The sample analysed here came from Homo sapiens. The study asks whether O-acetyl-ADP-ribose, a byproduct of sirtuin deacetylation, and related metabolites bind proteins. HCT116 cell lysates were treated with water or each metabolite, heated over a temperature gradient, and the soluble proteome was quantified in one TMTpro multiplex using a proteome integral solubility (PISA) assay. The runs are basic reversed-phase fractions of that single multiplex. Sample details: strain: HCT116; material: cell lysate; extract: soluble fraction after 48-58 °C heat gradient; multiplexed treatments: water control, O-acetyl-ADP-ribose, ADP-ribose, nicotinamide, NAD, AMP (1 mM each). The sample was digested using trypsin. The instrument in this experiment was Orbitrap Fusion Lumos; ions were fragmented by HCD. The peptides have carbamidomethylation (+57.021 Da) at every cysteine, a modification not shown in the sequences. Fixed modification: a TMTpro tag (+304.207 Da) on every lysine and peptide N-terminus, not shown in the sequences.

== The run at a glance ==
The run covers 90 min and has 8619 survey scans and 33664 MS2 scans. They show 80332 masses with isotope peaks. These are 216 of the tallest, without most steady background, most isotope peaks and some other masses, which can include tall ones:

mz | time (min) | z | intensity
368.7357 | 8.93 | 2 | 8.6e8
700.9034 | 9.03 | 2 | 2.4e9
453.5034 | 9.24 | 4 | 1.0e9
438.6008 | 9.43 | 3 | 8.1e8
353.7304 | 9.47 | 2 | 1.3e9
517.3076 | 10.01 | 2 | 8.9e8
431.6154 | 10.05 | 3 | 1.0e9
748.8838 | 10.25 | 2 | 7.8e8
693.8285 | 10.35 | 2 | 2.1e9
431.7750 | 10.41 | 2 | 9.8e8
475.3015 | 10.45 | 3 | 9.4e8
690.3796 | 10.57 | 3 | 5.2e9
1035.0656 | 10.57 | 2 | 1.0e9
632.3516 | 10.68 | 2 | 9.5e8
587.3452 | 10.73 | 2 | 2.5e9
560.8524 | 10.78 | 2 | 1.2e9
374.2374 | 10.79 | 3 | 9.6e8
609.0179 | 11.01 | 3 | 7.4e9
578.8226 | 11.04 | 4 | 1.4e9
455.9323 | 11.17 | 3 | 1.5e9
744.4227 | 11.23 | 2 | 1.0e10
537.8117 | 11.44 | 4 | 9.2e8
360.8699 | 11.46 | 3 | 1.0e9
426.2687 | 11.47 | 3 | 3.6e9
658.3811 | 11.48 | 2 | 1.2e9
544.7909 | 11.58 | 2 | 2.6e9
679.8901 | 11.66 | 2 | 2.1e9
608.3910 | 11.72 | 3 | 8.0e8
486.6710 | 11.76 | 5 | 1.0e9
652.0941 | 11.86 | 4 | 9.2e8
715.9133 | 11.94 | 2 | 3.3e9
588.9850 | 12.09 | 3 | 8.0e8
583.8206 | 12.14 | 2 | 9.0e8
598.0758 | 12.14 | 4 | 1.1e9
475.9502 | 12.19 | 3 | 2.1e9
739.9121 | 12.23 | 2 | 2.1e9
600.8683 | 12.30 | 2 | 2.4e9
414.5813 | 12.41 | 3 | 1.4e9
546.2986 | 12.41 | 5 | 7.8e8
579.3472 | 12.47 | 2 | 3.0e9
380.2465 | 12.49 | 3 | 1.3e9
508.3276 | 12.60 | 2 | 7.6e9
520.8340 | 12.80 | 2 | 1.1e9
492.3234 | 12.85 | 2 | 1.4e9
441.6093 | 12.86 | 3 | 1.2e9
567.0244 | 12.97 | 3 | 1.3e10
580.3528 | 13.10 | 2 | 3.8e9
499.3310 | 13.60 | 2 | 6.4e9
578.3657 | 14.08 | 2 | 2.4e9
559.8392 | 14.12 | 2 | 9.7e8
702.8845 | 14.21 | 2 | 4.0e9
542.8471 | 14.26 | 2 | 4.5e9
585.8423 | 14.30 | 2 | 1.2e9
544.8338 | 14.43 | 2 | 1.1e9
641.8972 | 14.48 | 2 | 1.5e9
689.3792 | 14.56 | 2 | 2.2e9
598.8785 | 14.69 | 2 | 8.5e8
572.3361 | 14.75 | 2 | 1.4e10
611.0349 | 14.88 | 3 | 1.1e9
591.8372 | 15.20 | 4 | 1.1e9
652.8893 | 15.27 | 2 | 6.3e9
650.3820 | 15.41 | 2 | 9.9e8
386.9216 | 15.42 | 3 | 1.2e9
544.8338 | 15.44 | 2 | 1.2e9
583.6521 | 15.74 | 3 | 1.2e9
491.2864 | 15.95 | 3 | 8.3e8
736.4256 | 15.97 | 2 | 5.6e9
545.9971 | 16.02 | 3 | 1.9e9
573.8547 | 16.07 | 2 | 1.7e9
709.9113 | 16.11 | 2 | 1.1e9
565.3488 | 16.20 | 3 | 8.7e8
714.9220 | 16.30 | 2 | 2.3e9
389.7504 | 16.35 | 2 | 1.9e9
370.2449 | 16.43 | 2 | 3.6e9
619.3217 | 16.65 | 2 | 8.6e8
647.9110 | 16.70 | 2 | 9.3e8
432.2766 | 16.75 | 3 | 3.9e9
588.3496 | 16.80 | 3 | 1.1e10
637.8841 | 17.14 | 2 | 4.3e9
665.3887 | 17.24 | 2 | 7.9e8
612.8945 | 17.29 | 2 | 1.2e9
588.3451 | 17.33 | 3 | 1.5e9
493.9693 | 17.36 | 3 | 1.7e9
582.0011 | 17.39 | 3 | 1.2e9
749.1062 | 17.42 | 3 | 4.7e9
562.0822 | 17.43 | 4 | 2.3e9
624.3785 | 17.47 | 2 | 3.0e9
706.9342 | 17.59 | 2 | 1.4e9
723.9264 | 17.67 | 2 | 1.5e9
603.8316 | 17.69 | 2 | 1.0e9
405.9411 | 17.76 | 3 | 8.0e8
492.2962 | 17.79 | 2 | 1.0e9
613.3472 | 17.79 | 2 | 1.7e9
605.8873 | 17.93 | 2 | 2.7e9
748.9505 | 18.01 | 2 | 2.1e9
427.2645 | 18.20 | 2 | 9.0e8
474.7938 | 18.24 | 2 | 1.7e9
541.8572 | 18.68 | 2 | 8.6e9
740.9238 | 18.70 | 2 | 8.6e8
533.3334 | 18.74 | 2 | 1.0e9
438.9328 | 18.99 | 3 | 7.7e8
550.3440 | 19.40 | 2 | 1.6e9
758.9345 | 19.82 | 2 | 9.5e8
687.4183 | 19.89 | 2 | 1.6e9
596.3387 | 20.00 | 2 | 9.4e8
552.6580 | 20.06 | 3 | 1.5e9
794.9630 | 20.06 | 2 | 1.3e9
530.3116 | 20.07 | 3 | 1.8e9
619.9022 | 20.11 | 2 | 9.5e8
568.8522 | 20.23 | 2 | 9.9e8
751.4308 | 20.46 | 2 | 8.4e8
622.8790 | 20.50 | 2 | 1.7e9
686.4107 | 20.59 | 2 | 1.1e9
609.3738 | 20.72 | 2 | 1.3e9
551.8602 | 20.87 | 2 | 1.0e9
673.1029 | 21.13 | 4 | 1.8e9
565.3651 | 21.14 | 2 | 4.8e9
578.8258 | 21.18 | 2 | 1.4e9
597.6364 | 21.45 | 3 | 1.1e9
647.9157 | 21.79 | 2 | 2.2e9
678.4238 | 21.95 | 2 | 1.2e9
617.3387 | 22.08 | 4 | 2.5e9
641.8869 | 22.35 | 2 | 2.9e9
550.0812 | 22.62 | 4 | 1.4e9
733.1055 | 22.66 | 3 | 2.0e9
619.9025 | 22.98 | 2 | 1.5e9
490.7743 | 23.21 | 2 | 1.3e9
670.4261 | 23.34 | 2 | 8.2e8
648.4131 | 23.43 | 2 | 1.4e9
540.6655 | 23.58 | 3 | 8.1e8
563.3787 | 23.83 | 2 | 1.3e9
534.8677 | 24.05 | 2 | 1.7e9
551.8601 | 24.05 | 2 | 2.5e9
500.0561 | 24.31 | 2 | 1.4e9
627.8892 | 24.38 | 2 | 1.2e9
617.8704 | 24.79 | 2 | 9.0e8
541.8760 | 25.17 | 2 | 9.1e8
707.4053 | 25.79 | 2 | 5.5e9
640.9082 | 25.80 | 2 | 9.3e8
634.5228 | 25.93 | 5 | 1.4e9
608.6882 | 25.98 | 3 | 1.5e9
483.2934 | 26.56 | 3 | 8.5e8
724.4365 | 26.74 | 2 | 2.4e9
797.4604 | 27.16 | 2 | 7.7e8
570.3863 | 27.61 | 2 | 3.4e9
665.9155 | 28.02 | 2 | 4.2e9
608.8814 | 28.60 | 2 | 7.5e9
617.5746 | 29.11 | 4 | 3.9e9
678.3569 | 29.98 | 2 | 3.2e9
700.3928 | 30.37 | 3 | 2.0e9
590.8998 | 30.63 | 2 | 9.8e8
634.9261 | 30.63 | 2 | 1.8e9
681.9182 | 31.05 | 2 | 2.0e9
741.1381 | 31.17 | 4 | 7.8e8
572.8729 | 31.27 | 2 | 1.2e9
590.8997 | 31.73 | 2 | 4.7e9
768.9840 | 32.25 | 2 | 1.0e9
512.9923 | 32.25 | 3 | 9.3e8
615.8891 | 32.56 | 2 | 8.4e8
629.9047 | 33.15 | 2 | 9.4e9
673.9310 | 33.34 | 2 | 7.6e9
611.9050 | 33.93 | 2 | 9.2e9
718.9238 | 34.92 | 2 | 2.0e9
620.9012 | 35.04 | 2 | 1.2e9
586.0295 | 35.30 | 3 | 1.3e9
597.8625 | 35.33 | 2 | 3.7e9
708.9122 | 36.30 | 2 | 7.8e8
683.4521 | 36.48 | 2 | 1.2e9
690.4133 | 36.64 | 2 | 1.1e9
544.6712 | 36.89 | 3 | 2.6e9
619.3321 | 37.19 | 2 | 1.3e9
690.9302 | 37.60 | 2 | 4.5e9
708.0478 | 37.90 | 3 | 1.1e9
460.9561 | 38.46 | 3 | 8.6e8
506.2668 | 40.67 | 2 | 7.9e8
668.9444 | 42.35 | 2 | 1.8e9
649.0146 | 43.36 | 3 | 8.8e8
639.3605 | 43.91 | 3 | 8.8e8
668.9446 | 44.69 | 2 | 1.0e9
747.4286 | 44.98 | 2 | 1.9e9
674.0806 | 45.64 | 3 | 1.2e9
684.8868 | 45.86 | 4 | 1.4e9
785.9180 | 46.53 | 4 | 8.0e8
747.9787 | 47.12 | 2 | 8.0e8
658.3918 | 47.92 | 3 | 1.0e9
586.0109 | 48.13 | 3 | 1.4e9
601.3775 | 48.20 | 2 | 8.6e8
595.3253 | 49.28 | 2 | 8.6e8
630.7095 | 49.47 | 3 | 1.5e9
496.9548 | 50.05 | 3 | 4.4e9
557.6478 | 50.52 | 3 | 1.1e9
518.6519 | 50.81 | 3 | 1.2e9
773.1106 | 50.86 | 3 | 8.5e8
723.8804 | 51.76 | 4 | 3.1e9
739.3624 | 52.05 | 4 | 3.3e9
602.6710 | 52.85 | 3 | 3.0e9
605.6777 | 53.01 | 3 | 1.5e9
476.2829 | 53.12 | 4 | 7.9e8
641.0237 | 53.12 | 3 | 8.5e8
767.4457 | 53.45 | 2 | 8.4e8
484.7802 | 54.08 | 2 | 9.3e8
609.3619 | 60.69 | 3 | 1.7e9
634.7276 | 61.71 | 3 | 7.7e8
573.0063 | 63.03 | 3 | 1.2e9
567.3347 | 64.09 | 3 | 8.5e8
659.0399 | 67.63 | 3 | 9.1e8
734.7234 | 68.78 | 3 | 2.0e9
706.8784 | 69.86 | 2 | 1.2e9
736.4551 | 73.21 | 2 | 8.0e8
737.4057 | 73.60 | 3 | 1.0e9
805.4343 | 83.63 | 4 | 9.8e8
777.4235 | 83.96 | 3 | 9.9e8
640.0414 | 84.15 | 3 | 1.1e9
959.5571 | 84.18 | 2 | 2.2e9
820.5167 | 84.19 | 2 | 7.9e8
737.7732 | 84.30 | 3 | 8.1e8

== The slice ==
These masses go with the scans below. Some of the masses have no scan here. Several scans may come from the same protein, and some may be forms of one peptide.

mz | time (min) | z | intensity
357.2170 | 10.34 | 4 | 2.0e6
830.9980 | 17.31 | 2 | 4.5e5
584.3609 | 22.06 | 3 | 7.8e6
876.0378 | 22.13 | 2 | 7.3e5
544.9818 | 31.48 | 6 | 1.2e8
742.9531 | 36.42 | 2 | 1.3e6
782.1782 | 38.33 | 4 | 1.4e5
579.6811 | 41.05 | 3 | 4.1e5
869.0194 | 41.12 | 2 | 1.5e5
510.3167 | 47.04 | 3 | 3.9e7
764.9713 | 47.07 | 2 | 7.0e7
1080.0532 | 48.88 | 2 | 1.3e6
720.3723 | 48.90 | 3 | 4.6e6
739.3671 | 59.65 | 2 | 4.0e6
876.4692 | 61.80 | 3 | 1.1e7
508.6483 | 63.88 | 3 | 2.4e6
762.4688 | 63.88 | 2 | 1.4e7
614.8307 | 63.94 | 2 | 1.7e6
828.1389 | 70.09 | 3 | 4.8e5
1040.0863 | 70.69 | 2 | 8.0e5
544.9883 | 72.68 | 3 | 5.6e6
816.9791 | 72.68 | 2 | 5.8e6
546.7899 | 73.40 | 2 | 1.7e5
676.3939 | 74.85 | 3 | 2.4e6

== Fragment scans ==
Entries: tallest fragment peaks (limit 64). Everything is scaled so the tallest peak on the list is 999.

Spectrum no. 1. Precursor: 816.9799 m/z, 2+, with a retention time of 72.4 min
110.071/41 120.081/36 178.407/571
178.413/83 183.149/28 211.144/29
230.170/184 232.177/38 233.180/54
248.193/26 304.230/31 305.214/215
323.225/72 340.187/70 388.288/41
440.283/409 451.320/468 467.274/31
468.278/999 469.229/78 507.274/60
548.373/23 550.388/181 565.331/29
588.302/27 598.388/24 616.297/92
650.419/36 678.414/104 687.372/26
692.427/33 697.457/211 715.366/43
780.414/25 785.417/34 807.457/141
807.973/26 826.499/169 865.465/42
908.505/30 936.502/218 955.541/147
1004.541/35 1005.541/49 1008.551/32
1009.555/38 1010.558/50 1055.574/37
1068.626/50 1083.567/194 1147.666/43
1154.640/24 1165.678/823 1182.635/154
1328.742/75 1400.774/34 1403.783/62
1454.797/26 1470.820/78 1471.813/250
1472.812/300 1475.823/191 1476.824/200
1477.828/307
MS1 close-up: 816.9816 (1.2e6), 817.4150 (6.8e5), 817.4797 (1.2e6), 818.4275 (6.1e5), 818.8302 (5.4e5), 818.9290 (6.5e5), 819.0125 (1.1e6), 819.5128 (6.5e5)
Ranked matches:
- YPLEEFVK - firm
From: 4-aminobutyrate aminotransferase, mitochondrial (ABAT, P80404)
Fragment assignments: {"imm F": 120.081, "PL-CO internal": 183.149, "PL internal": 211.144, "intact tag": 305.214, "PLE internal": 340.187, "a1": 440.283, "y1": 451.320, "b1": 468.278, "PLEE internal": 469.229, "y2": 550.388, "b2": 565.331, "PLEEF internal": 616.297, "a3": 650.419, "b3": 678.414, "y3": 697.457, "PLEEFV internal": 715.366, "b4": 807.457, "prec-H2O++": 807.973, "y4": 826.499, "a5": 908.505, "b5": 936.502, "y5": 955.541, "a6": 1055.574, "y6": 1068.626, "b6": 1083.567, "y7-H2O": 1147.666, "a7": 1154.640, "y7": 1165.678, "b7": 1182.635}

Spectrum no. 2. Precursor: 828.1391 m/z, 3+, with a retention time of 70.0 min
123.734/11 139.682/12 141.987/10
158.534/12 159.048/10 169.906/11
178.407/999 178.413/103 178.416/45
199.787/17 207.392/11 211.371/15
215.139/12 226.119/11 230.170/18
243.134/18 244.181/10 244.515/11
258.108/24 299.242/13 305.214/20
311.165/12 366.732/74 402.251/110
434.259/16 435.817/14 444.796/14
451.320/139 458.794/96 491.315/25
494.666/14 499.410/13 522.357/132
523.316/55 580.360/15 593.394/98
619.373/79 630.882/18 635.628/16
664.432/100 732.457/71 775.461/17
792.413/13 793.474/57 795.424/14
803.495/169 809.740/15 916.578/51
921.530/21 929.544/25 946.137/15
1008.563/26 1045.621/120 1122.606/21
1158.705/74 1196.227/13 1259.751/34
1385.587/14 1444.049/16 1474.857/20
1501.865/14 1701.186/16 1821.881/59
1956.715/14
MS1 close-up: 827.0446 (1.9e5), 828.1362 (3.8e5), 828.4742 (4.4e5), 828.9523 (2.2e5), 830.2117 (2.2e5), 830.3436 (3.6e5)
Ranked matches:
- SVQLAIEITTNSQEAAAK - firm
From: Major vault protein (MVP, Q14764)
Fragment assignments: {"intact tag": 305.214, "y1": 451.320, "b2": 491.315, "y2": 522.357, "y3": 593.394, "b3": 619.373, "y4": 664.432, "b4": 732.457, "y5-H2O": 775.461, "y5": 793.474, "b5": 803.495, "b6": 916.578, "y6": 921.530, "y7": 1008.563, "b7": 1045.621, "y8": 1122.606, "b8": 1158.705, "b9": 1259.751, "b11": 1474.857}

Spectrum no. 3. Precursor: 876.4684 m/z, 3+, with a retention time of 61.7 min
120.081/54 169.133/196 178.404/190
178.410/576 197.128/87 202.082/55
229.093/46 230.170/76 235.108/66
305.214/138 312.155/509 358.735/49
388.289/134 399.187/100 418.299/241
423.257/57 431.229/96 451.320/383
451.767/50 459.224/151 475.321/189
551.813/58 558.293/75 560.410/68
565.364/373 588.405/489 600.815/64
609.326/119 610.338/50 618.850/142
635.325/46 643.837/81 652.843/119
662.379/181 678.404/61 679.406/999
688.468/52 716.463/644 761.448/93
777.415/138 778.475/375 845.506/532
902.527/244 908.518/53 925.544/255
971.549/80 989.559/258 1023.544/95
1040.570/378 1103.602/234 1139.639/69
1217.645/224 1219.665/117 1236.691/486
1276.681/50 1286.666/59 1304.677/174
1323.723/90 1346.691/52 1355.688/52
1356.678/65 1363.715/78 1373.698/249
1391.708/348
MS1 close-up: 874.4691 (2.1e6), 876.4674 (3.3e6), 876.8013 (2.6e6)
Ranked matches:
- LGLQEGSNNSSPVDFVNNK - firm
From: Sperm-associated antigen 5 (SPAG5, Q96R06)
Fragment assignments: {"imm F": 120.081, "PV-CO internal": 169.133, "PV internal": 197.128, "SN internal": 202.082, "NN internal": 229.093, "intact tag": 305.214, "PVD internal": 312.155, "SPVD internal": 399.187, "b1": 418.299, "y1": 451.320, "PVDF internal": 459.224, "b2": 475.321, "PVDFV internal": 558.293, "a3": 560.410, "y2": 565.364, "b3": 588.405, "y8-NH3++": 610.338, "y8++": 618.850, "y3-NH3": 662.379, "y3": 679.406, "a4": 688.468, "b4": 716.463, "y4-NH3": 761.448, "y4": 778.475, "b5": 845.506, "b6": 902.527, "y5-NH3": 908.518, "y5": 925.544, "b7-H2O": 971.549, "b7": 989.559, "y6-NH3": 1023.544, "y6": 1040.570, "b8": 1103.602, "y7": 1139.639, "b9": 1217.645, "y8-NH3": 1219.665, "y8": 1236.691, "a10": 1276.681, "b10-H2O": 1286.666, "b10": 1304.677, "y9": 1323.723, "a11": 1363.715, "b11-H2O": 1373.698, "b11": 1391.708}

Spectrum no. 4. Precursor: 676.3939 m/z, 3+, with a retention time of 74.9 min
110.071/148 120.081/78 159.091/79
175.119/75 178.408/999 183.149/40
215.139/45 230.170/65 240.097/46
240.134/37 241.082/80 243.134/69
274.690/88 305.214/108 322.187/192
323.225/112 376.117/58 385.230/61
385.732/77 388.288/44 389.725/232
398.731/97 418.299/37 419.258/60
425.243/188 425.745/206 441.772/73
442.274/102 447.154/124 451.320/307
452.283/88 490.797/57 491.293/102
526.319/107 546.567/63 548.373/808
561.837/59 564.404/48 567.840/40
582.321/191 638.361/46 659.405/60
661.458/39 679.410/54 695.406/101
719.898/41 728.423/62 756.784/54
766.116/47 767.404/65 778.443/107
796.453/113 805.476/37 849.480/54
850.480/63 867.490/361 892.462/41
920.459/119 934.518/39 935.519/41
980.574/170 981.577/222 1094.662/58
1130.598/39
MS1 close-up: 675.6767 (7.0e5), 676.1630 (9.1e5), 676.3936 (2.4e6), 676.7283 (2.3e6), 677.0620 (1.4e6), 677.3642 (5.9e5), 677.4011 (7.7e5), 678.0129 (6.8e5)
Ranked matches:
- NYITAIIEEQPK - firm
From: Protein farnesyltransferase/geranylgeranyltransferase type-1 subunit alpha (FNTA, P49354)
Fragment assignments: {"y2++": 274.690, "intact tag": 305.214, "b1": 419.258, "y1": 451.320, "y2": 548.373, "b2": 582.321, "y3-NH3": 659.405, "b3": 695.406, "b4-H2O": 778.443, "b4": 796.453, "y4": 805.476, "b5-H2O": 849.480, "b5": 867.490, "y5": 934.518, "y5 isotope": 935.519, "b6": 980.574}

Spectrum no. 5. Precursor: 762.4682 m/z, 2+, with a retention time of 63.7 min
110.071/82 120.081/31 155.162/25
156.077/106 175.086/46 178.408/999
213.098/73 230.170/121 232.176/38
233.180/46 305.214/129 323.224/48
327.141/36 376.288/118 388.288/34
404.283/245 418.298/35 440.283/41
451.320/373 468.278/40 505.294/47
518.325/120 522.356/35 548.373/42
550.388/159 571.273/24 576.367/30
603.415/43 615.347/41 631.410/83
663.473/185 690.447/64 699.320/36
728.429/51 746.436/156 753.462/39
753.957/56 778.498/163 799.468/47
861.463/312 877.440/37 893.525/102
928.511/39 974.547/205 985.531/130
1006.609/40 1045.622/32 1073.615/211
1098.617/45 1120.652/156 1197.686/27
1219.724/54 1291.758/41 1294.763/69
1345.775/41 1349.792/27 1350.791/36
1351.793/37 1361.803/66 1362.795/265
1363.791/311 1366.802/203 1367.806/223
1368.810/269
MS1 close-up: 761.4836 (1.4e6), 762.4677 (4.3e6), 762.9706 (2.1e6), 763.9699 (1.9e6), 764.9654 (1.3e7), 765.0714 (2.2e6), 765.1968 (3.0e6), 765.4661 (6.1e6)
Ranked matches:
- VNIDDLVK - firm
From: Mitochondrial proton/calcium exchanger protein (LETM1, O95202)
Fragment assignments: {"intact tag": 305.214, "a1": 376.288, "b1": 404.283, "y1": 451.320, "b2": 518.325, "y2": 550.388, "a3": 603.415, "b3": 631.410, "y3": 663.473, "b4-H2O": 728.429, "b4": 746.436, "prec-H2O++": 753.462, "prec-NH3++": 753.957, "y4": 778.498, "b5": 861.463, "y5": 893.525, "b6": 974.547, "y6": 1006.609, "a7": 1045.622, "b7": 1073.615, "y7": 1120.652}

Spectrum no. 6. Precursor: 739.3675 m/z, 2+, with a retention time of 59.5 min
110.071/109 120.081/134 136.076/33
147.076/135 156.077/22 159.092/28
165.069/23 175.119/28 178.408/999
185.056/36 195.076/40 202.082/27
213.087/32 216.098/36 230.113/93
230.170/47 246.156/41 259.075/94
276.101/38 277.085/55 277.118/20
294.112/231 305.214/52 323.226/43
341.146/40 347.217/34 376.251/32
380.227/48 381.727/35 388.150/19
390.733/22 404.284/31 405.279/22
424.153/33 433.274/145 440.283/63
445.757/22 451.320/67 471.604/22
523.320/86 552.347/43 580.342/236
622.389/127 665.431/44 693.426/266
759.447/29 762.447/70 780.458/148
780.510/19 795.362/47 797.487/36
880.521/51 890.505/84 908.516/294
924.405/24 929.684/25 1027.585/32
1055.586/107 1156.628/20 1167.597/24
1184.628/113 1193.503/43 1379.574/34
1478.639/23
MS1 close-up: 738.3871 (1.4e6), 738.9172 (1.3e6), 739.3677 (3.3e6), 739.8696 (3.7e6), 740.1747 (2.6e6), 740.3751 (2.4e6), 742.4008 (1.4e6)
Ranked matches:
- QFLSQFEM[+15.9949]Q - firm
From: Cleavage and polyadenylation specificity factor subunit 6 (CPSF6, Q16630)
Fragment assignments: {"imm F": 120.081, "y1": 147.076, "SQ internal": 216.098, "y2-CH4SO": 230.113, "y2-H2O": 276.101, "y2-NH3": 277.085, "FE internal": 277.118, "y2": 294.112, "intact tag": 305.214, "a1": 405.279, "FEM[+15.9949] internal": 424.153, "b1": 433.274, "a2": 552.347, "b2": 580.342, "a3": 665.431, "b3": 693.426, "b4-H2O": 762.447, "b4": 780.458, "a5": 880.521, "b5-H2O": 890.505, "b5": 908.516, "a6": 1027.585, "b6": 1055.586, "a7": 1156.628, "b7-NH3": 1167.597, "b7": 1184.628}

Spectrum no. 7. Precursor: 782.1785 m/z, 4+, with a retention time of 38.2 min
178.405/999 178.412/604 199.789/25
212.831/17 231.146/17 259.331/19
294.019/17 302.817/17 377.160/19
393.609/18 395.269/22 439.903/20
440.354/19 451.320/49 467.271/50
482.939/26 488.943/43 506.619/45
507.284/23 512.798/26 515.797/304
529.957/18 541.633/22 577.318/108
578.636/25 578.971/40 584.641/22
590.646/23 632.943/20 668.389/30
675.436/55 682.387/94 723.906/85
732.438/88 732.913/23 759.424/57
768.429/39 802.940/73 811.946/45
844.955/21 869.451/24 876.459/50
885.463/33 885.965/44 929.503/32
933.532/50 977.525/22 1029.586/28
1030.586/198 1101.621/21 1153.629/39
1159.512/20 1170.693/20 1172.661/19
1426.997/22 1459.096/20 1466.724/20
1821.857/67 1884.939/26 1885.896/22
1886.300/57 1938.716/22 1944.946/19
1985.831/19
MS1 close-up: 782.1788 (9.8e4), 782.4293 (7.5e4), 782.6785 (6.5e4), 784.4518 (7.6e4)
Ranked matches:
- AVHVQGQEPLTASM[+15.9949]LAAAPPQEQK - firm
From: Polyadenylate-binding protein 4 (PABPC4, Q13310)
Fragment assignments: {"y1": 451.320, "y5++": 467.271, "y6-NH3++": 507.284, "b7++": 512.798, "y6++": 515.797, "b8++": 577.318, "b10++": 682.387, "b11-H2O++": 723.906, "b11++": 732.913, "b12-H2O++": 759.424, "b12++": 768.429, "b13-H2O++": 802.940, "b13++": 811.946, "b14-H2O++": 876.459, "b14++": 885.463, "b14++ isotope": 885.965, "y15-H2O++": 929.503, "y5": 933.532, "b16++": 977.525, "y6": 1030.586, "y7": 1101.621, "b8": 1153.629, "y8": 1172.661}

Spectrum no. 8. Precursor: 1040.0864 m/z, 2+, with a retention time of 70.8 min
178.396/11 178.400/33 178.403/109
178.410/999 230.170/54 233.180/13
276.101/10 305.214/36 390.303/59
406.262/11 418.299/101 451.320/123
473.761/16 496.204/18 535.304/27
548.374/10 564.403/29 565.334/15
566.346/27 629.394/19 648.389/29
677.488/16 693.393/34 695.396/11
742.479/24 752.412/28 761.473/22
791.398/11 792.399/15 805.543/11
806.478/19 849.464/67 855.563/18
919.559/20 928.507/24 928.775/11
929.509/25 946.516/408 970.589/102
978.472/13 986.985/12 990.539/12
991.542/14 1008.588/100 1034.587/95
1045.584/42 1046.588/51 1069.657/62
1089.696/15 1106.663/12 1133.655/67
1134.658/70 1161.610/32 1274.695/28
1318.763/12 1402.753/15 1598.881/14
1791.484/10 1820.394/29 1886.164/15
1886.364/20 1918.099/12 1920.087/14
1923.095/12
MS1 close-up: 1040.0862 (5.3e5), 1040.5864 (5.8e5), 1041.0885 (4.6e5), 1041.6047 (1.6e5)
Ranked matches:
- IM[+15.9949]QLLDVPPGEDK - firm
From: Phenylalanine--tRNA ligase beta subunit (FARSB, Q9NSD9)
Fragment assignments: {"intact tag": 305.214, "a1": 390.303, "b1": 418.299, "y1": 451.320, "y6++": 473.761, "PPGED internal": 496.204, "b2": 565.334, "y2": 566.346, "b3-CH4SO": 629.394, "b3": 693.393, "b4-CH4SO": 742.479, "y4": 752.412, "b4": 806.478, "y5": 849.464, "b5-CH4SO": 855.563, "b5": 919.559, "y6-H2O": 928.507, "y6-H2O isotope": 929.509, "y6": 946.516, "b6-CH4SO": 970.589, "b6": 1034.587, "y7": 1045.584, "y7 isotope": 1046.588, "b7-CH4SO": 1069.657, "b7": 1133.655, "b7 isotope": 1134.658}

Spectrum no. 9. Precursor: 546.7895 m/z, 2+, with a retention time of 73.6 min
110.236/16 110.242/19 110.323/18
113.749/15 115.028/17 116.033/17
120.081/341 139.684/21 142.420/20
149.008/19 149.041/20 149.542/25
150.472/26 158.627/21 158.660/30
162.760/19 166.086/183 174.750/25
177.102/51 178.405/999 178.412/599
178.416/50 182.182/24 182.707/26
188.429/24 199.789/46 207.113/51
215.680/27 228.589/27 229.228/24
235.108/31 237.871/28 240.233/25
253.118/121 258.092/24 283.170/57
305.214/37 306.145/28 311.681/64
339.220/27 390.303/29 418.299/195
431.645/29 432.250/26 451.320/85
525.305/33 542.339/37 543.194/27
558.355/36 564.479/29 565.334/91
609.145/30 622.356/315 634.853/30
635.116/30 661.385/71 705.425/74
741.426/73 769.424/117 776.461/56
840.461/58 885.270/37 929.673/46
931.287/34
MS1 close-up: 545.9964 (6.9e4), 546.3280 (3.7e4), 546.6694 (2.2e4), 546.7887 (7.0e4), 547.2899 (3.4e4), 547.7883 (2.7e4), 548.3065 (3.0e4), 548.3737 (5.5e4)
Ranked matches:
- LM[+15.9949]GFASF - firm
From: U4/U6.U5 small nuclear ribonucleoprotein 27 kDa protein (SNRNP27, Q8WVK2)
Fragment assignments: {"imm F": 120.081, "y1": 166.086, "y2-H2O": 235.108, "y2": 253.118, "intact tag": 305.214, "y3-H2O": 306.145, "a1": 390.303, "b1": 418.299, "b3-CH4SO": 558.355, "b2": 565.334, "b3": 622.356, "b4-CH4SO": 705.425, "a4": 741.426, "b4": 769.424, "b5-CH4SO": 776.461, "b5": 840.461}

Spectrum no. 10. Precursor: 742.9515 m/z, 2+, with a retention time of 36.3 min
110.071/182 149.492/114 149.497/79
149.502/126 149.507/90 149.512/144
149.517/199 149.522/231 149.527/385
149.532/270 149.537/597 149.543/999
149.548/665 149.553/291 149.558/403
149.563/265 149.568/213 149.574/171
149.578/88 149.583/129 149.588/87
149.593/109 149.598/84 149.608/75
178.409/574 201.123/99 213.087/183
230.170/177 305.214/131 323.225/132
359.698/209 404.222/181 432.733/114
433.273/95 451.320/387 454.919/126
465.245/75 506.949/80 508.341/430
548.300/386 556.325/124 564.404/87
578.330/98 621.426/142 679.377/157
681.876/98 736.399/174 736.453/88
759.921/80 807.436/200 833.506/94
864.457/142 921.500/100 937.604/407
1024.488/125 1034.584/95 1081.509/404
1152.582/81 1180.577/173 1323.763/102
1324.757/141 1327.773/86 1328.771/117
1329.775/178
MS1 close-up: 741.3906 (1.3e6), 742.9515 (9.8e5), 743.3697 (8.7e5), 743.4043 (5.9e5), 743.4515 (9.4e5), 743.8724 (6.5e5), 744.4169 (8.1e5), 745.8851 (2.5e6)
Ranked matches:
- QDPYLLK - good
From: Transducin beta-like protein 2 (TBL2, Q9Y4P3)
Fragment assignments: {"intact tag": 305.214, "b1": 433.273, "y1": 451.320, "b2": 548.300, "y2": 564.404, "b5": 921.500, "y5": 937.604, "b6": 1034.584}

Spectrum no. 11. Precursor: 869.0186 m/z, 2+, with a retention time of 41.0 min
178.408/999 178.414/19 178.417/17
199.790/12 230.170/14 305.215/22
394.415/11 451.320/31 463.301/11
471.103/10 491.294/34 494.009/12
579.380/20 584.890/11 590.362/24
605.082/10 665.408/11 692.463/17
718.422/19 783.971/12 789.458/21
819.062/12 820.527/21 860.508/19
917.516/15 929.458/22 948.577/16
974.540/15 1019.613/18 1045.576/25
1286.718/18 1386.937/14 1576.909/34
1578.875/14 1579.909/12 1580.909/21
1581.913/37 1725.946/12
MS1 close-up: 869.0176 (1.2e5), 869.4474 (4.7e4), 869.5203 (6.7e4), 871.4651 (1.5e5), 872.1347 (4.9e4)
Ranked matches:
- WVQAQGALQK - firm
From: HAUS augmin-like complex subunit 5 (HAUS5, O94927)
Fragment assignments: {"intact tag": 305.215, "y1": 451.320, "a1": 463.301, "b1": 491.294, "y2": 579.380, "b2": 590.362, "y3": 692.463, "b3": 718.422, "b4": 789.458, "y5": 820.527, "prec-NH3++": 860.508, "b5": 917.516, "y6": 948.577, "b6": 974.540, "y7": 1019.613, "b7": 1045.576, "b9": 1286.718}

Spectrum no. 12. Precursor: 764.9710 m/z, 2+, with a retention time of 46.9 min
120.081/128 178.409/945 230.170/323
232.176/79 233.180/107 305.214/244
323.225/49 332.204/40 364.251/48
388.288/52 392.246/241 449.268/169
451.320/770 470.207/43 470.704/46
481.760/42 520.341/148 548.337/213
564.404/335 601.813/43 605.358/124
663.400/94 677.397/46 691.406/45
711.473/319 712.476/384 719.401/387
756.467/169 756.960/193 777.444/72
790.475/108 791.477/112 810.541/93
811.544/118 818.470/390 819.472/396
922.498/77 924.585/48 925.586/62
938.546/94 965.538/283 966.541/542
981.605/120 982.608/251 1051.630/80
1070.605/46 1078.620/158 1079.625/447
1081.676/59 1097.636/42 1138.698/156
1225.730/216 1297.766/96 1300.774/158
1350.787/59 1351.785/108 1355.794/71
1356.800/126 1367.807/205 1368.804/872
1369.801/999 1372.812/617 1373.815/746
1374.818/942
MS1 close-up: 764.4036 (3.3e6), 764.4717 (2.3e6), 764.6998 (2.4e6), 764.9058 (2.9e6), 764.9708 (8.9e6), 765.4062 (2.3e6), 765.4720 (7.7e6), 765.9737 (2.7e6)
Ranked matches:
- SGVGNVFIK - firm
From: Polyadenylate-binding protein 4 (PABPC4, Q13310) (or a close relative)
Fragment assignments: {"imm F": 120.081, "intact tag": 305.214, "a1": 364.251, "b1": 392.246, "b2": 449.268, "y1": 451.320, "a3": 520.341, "b3": 548.337, "y2": 564.404, "b4": 605.358, "a5": 691.406, "y3": 711.473, "b5": 719.401, "a6": 790.475, "y4": 810.541, "b6": 818.470, "b6 isotope": 819.472, "y5": 924.585, "b7": 965.538, "y6": 981.605, "b8": 1078.620}

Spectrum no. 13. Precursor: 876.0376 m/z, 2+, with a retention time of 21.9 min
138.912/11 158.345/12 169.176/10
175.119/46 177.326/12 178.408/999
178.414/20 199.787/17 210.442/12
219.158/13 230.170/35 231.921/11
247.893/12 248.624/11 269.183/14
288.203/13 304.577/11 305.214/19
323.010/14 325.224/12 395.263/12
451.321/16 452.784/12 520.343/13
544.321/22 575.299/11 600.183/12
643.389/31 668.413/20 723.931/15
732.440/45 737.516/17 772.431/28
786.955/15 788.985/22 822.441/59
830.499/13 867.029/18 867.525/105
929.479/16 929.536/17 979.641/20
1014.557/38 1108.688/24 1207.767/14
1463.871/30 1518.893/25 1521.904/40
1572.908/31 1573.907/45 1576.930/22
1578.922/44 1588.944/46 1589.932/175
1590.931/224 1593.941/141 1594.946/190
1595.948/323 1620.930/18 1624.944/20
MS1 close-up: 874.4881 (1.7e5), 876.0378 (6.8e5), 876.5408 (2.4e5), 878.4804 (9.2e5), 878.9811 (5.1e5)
Ranked matches:
- KLEEVQQLR - firm
From: Centrosomal protein of 85 kDa (CEP85, Q6P2H3)
Fragment assignments: {"y1": 175.119, "y2": 288.203, "intact tag": 305.214, "y4": 544.321, "y5": 643.389, "b6++": 668.413, "b7-NH3++": 723.931, "b7++": 732.440, "b1": 737.516, "y6": 772.431, "b8++": 788.985, "prec-H2O++": 867.029, "prec-NH3++": 867.525, "b3": 979.641, "y8": 1014.557, "b4": 1108.688, "b7": 1463.871}

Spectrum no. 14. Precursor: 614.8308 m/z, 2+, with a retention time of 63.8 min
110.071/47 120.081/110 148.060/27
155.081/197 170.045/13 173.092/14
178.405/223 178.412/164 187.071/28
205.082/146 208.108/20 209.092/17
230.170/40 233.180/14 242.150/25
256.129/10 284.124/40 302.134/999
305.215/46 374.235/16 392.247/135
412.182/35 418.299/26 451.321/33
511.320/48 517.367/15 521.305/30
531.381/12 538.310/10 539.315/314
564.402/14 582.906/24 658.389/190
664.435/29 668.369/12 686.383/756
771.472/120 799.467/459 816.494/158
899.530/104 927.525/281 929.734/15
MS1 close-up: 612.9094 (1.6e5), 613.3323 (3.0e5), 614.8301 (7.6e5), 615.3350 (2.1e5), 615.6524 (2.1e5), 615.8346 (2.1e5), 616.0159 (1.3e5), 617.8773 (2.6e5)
Ranked matches:
- SFFLQPGE - firm
From: Major vault protein (MVP, Q14764)
Fragment assignments: {"imm F": 120.081, "y1": 148.060, "PG internal": 155.081, "y2-H2O": 187.071, "y2": 205.082, "LQ internal": 242.150, "y3-H2O": 284.124, "y3": 302.134, "intact tag": 305.215, "b1": 392.247, "y4-H2O": 412.182, "a2": 511.320, "b2-H2O": 521.305, "b2": 539.315, "a3": 658.389, "b3-H2O": 668.369, "b3": 686.383, "a4": 771.472, "b4": 799.467, "a5": 899.530, "b5": 927.525}

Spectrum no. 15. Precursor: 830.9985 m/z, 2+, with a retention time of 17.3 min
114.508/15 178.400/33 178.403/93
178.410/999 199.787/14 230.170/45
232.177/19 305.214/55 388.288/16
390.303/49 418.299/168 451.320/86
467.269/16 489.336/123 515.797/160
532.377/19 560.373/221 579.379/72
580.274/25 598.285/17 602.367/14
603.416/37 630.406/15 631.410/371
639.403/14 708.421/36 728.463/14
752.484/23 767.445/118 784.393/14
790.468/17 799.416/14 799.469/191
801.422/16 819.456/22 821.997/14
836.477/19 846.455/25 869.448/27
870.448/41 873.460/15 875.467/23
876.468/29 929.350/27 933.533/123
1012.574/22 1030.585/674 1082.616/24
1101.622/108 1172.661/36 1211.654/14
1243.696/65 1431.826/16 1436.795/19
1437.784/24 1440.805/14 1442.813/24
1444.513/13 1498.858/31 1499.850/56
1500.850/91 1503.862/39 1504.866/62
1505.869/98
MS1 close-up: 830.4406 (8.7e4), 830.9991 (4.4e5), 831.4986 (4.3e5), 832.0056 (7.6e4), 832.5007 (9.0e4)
Relative to scan 7, this peptide measures about 1464.70 Da lighter. The peaks in common include scan 7's y1, y5, y5++, y6, y6++, y7 and y8.
Ranked matches:
- LAAAPPQEQK - firm
From: Polyadenylate-binding protein 4 (PABPC4, Q13310)
Fragment assignments: {"intact tag": 305.214, "a1": 390.303, "b1": 418.299, "y1": 451.320, "y5++": 467.269, "b2": 489.336, "y6++": 515.797, "a3": 532.377, "b3": 560.373, "y2": 579.379, "PPQEQ internal": 580.274, "a4": 603.416, "b4": 631.410, "y3": 708.421, "b5": 728.463, "y4-NH3": 819.456, "prec-H2O++": 821.997, "y4": 836.477, "y5": 933.533, "y6-H2O": 1012.574, "y6": 1030.585, "b8": 1082.616, "y7": 1101.622, "y8": 1172.661, "y9": 1243.696}

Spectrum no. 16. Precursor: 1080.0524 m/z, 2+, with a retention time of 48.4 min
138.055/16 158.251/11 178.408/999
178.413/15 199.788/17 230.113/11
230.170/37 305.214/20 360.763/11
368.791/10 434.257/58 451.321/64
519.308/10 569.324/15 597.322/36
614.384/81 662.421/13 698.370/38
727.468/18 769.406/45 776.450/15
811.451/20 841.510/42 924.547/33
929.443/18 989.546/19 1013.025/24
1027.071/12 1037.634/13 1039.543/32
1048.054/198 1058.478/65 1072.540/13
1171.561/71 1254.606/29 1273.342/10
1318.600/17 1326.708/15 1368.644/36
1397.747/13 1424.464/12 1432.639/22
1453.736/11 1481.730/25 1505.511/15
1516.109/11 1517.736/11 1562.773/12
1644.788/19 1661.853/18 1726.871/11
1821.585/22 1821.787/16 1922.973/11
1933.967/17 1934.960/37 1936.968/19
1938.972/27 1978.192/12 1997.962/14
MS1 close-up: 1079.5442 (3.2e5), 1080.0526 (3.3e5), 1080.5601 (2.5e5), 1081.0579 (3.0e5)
Ranked matches:
- EYTACELM[+15.9949]NIYK - firm
From: Phenylalanine--tRNA ligase beta subunit (FARSB, Q9NSD9)
Fragment assignments: {"intact tag": 305.214, "b1": 434.257, "y1": 451.321, "a2": 569.324, "b2": 597.322, "y2": 614.384, "b3": 698.370, "y3": 727.468, "b4": 769.406, "y4": 841.510, "y5-CH4SO": 924.547, "b5": 929.443, "y6-CH4SO": 1037.634, "prec-CH4SO++": 1048.054, "b6": 1058.478, "b7": 1171.561, "b8-CH4SO": 1254.606, "b8": 1318.600, "y8-CH4SO": 1326.708, "b9-CH4SO": 1368.644, "y9-CH4SO": 1397.747, "b9": 1432.639, "b10-CH4SO": 1481.730, "b11-CH4SO": 1644.788, "y11-CH4SO": 1661.853}

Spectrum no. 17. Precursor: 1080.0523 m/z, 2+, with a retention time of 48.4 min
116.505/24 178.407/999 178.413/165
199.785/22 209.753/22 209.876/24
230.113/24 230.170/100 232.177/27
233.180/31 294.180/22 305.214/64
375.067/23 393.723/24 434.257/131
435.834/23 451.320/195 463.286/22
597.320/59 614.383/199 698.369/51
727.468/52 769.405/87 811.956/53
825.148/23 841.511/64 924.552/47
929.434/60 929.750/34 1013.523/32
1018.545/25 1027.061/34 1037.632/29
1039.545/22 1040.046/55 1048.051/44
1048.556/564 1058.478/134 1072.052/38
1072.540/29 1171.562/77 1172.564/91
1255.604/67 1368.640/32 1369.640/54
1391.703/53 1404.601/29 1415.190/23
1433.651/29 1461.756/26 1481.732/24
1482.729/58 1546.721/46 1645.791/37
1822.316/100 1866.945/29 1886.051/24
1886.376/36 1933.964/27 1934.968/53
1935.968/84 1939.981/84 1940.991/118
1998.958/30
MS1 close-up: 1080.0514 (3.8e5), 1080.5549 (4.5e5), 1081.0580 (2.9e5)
Same precursor as scan 16 and at about the same time. The peaks in common include that scan's b4, b5, b6, b7, y1, y2, y3 and y4.
Ranked matches:
- EYTACELM[+15.9949]NIYK - firm
From: Phenylalanine--tRNA ligase beta subunit (FARSB, Q9NSD9)
Fragment assignments: {"intact tag": 305.214, "b1": 434.257, "y1": 451.320, "b2": 597.320, "y2": 614.383, "b3": 698.369, "y3": 727.468, "b4": 769.405, "y4": 841.511, "y5-CH4SO": 924.552, "b5": 929.434, "y6-CH4SO": 1037.632, "prec-CH4SO++": 1048.051, "b6": 1058.478, "b7": 1171.562, "b7 isotope": 1172.564, "b9-CH4SO": 1368.640, "b9-CH4SO isotope": 1369.640, "b10-CH4SO": 1481.732}

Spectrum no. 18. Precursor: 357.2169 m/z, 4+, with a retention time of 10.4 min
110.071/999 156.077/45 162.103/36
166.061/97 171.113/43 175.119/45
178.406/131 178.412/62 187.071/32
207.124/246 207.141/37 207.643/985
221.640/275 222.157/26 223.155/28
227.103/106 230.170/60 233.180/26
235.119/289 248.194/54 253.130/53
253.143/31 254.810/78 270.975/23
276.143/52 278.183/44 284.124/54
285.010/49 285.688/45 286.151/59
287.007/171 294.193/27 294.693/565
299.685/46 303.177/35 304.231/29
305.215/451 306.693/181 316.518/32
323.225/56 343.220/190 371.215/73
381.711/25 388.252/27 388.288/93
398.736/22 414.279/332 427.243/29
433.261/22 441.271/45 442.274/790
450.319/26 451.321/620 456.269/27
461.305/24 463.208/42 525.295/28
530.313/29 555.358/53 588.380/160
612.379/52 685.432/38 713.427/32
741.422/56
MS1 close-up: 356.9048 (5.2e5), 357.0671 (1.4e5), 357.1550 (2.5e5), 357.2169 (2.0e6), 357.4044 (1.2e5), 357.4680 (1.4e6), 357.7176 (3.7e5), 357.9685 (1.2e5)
Ranked matches:
- HLGEPHK - firm
From: Insulin-induced gene 2 protein (INSIG2, Q9Y5U4) (or a close relative)
Fragment assignments: {"imm H": 110.071, "LG internal": 171.113, "GE internal": 187.071, "PH-CO internal": 207.124, "b1++": 221.640, "EP internal": 227.103, "PH internal": 235.119, "b2++": 278.183, "GEP internal": 284.124, "y2++": 294.693, "intact tag": 305.215, "b3++": 306.693, "y3++": 343.220, "b4++": 371.215, "y4-H2O++": 398.736, "a1": 414.279, "y5-H2O++": 427.243, "b1": 442.274, "y1": 451.321, "b2": 555.358, "y2": 588.380, "b3": 612.379, "y3": 685.432, "prec++": 713.427, "b4": 741.422}

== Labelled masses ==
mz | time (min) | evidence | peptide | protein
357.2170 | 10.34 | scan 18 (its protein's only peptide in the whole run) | HLGEPHK | INSIG2 (or a close relative) (rests on one peptide)
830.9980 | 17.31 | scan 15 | LAAAPPQEQK | PABPC4
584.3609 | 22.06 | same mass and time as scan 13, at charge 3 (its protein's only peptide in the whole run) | KLEEVQQLR | CEP85 (rests on one peptide)
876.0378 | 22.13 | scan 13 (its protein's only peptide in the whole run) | KLEEVQQLR | CEP85 (rests on one peptide)
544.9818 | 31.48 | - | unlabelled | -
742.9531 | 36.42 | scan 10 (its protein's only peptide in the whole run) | QDPYLLK | TBL2 (rests on one peptide)
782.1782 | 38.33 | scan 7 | AVHVQGQEPLTASM[+15.9949]LAAAPPQEQK | PABPC4
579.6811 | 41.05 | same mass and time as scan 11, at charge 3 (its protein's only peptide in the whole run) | WVQAQGALQK | HAUS5 (rests on one peptide)
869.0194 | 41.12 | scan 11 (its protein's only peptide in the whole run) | WVQAQGALQK | HAUS5 (rests on one peptide)
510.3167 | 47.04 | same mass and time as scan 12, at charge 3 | SGVGNVFIK | PABPC4 (or a close relative)
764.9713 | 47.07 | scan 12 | SGVGNVFIK | PABPC4 (or a close relative)
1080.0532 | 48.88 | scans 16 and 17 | EYTACELM[+15.9949]NIYK | FARSB
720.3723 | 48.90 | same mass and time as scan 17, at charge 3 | EYTACELM[+15.9949]NIYK | FARSB
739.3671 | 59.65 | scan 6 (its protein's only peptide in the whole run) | QFLSQFEM[+15.9949]Q | CPSF6 (rests on one peptide)
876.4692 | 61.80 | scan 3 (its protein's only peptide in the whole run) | LGLQEGSNNSSPVDFVNNK | SPAG5 (rests on one peptide)
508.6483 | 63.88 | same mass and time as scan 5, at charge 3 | VNIDDLVK | LETM1
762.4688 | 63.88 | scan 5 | VNIDDLVK | LETM1
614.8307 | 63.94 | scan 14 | SFFLQPGE | MVP
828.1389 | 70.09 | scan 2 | SVQLAIEITTNSQEAAAK | MVP
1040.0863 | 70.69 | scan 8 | IM[+15.9949]QLLDVPPGEDK | FARSB
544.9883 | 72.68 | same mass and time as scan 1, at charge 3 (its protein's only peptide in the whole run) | YPLEEFVK | ABAT (rests on one peptide)
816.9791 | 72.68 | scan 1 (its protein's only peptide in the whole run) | YPLEEFVK | ABAT (rests on one peptide)
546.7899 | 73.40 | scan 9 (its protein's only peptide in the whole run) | LM[+15.9949]GFASF | SNRNP27 (rests on one peptide)
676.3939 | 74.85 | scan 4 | NYITAIIEEQPK | FNTA

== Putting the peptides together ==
- Scans 2 and 14: 2 peptides of Major vault protein (MVP, Q14764). These scans cover residues 307-314 and 657-674 of its 893 residues.
- Scans 7, 12 and 15: 3 peptides of Polyadenylate-binding protein 4 (PABPC4, Q13310). These scans cover residues 96-104 and 545-568 of its 644 residues. 1 of the peptides could also come from a close relative.
- Scans 8, 16 and 17: 2 peptides of Phenylalanine--tRNA ligase beta subunit (FARSB, Q9NSD9). These scans cover residues 191-202 and 518-530 of its 589 residues.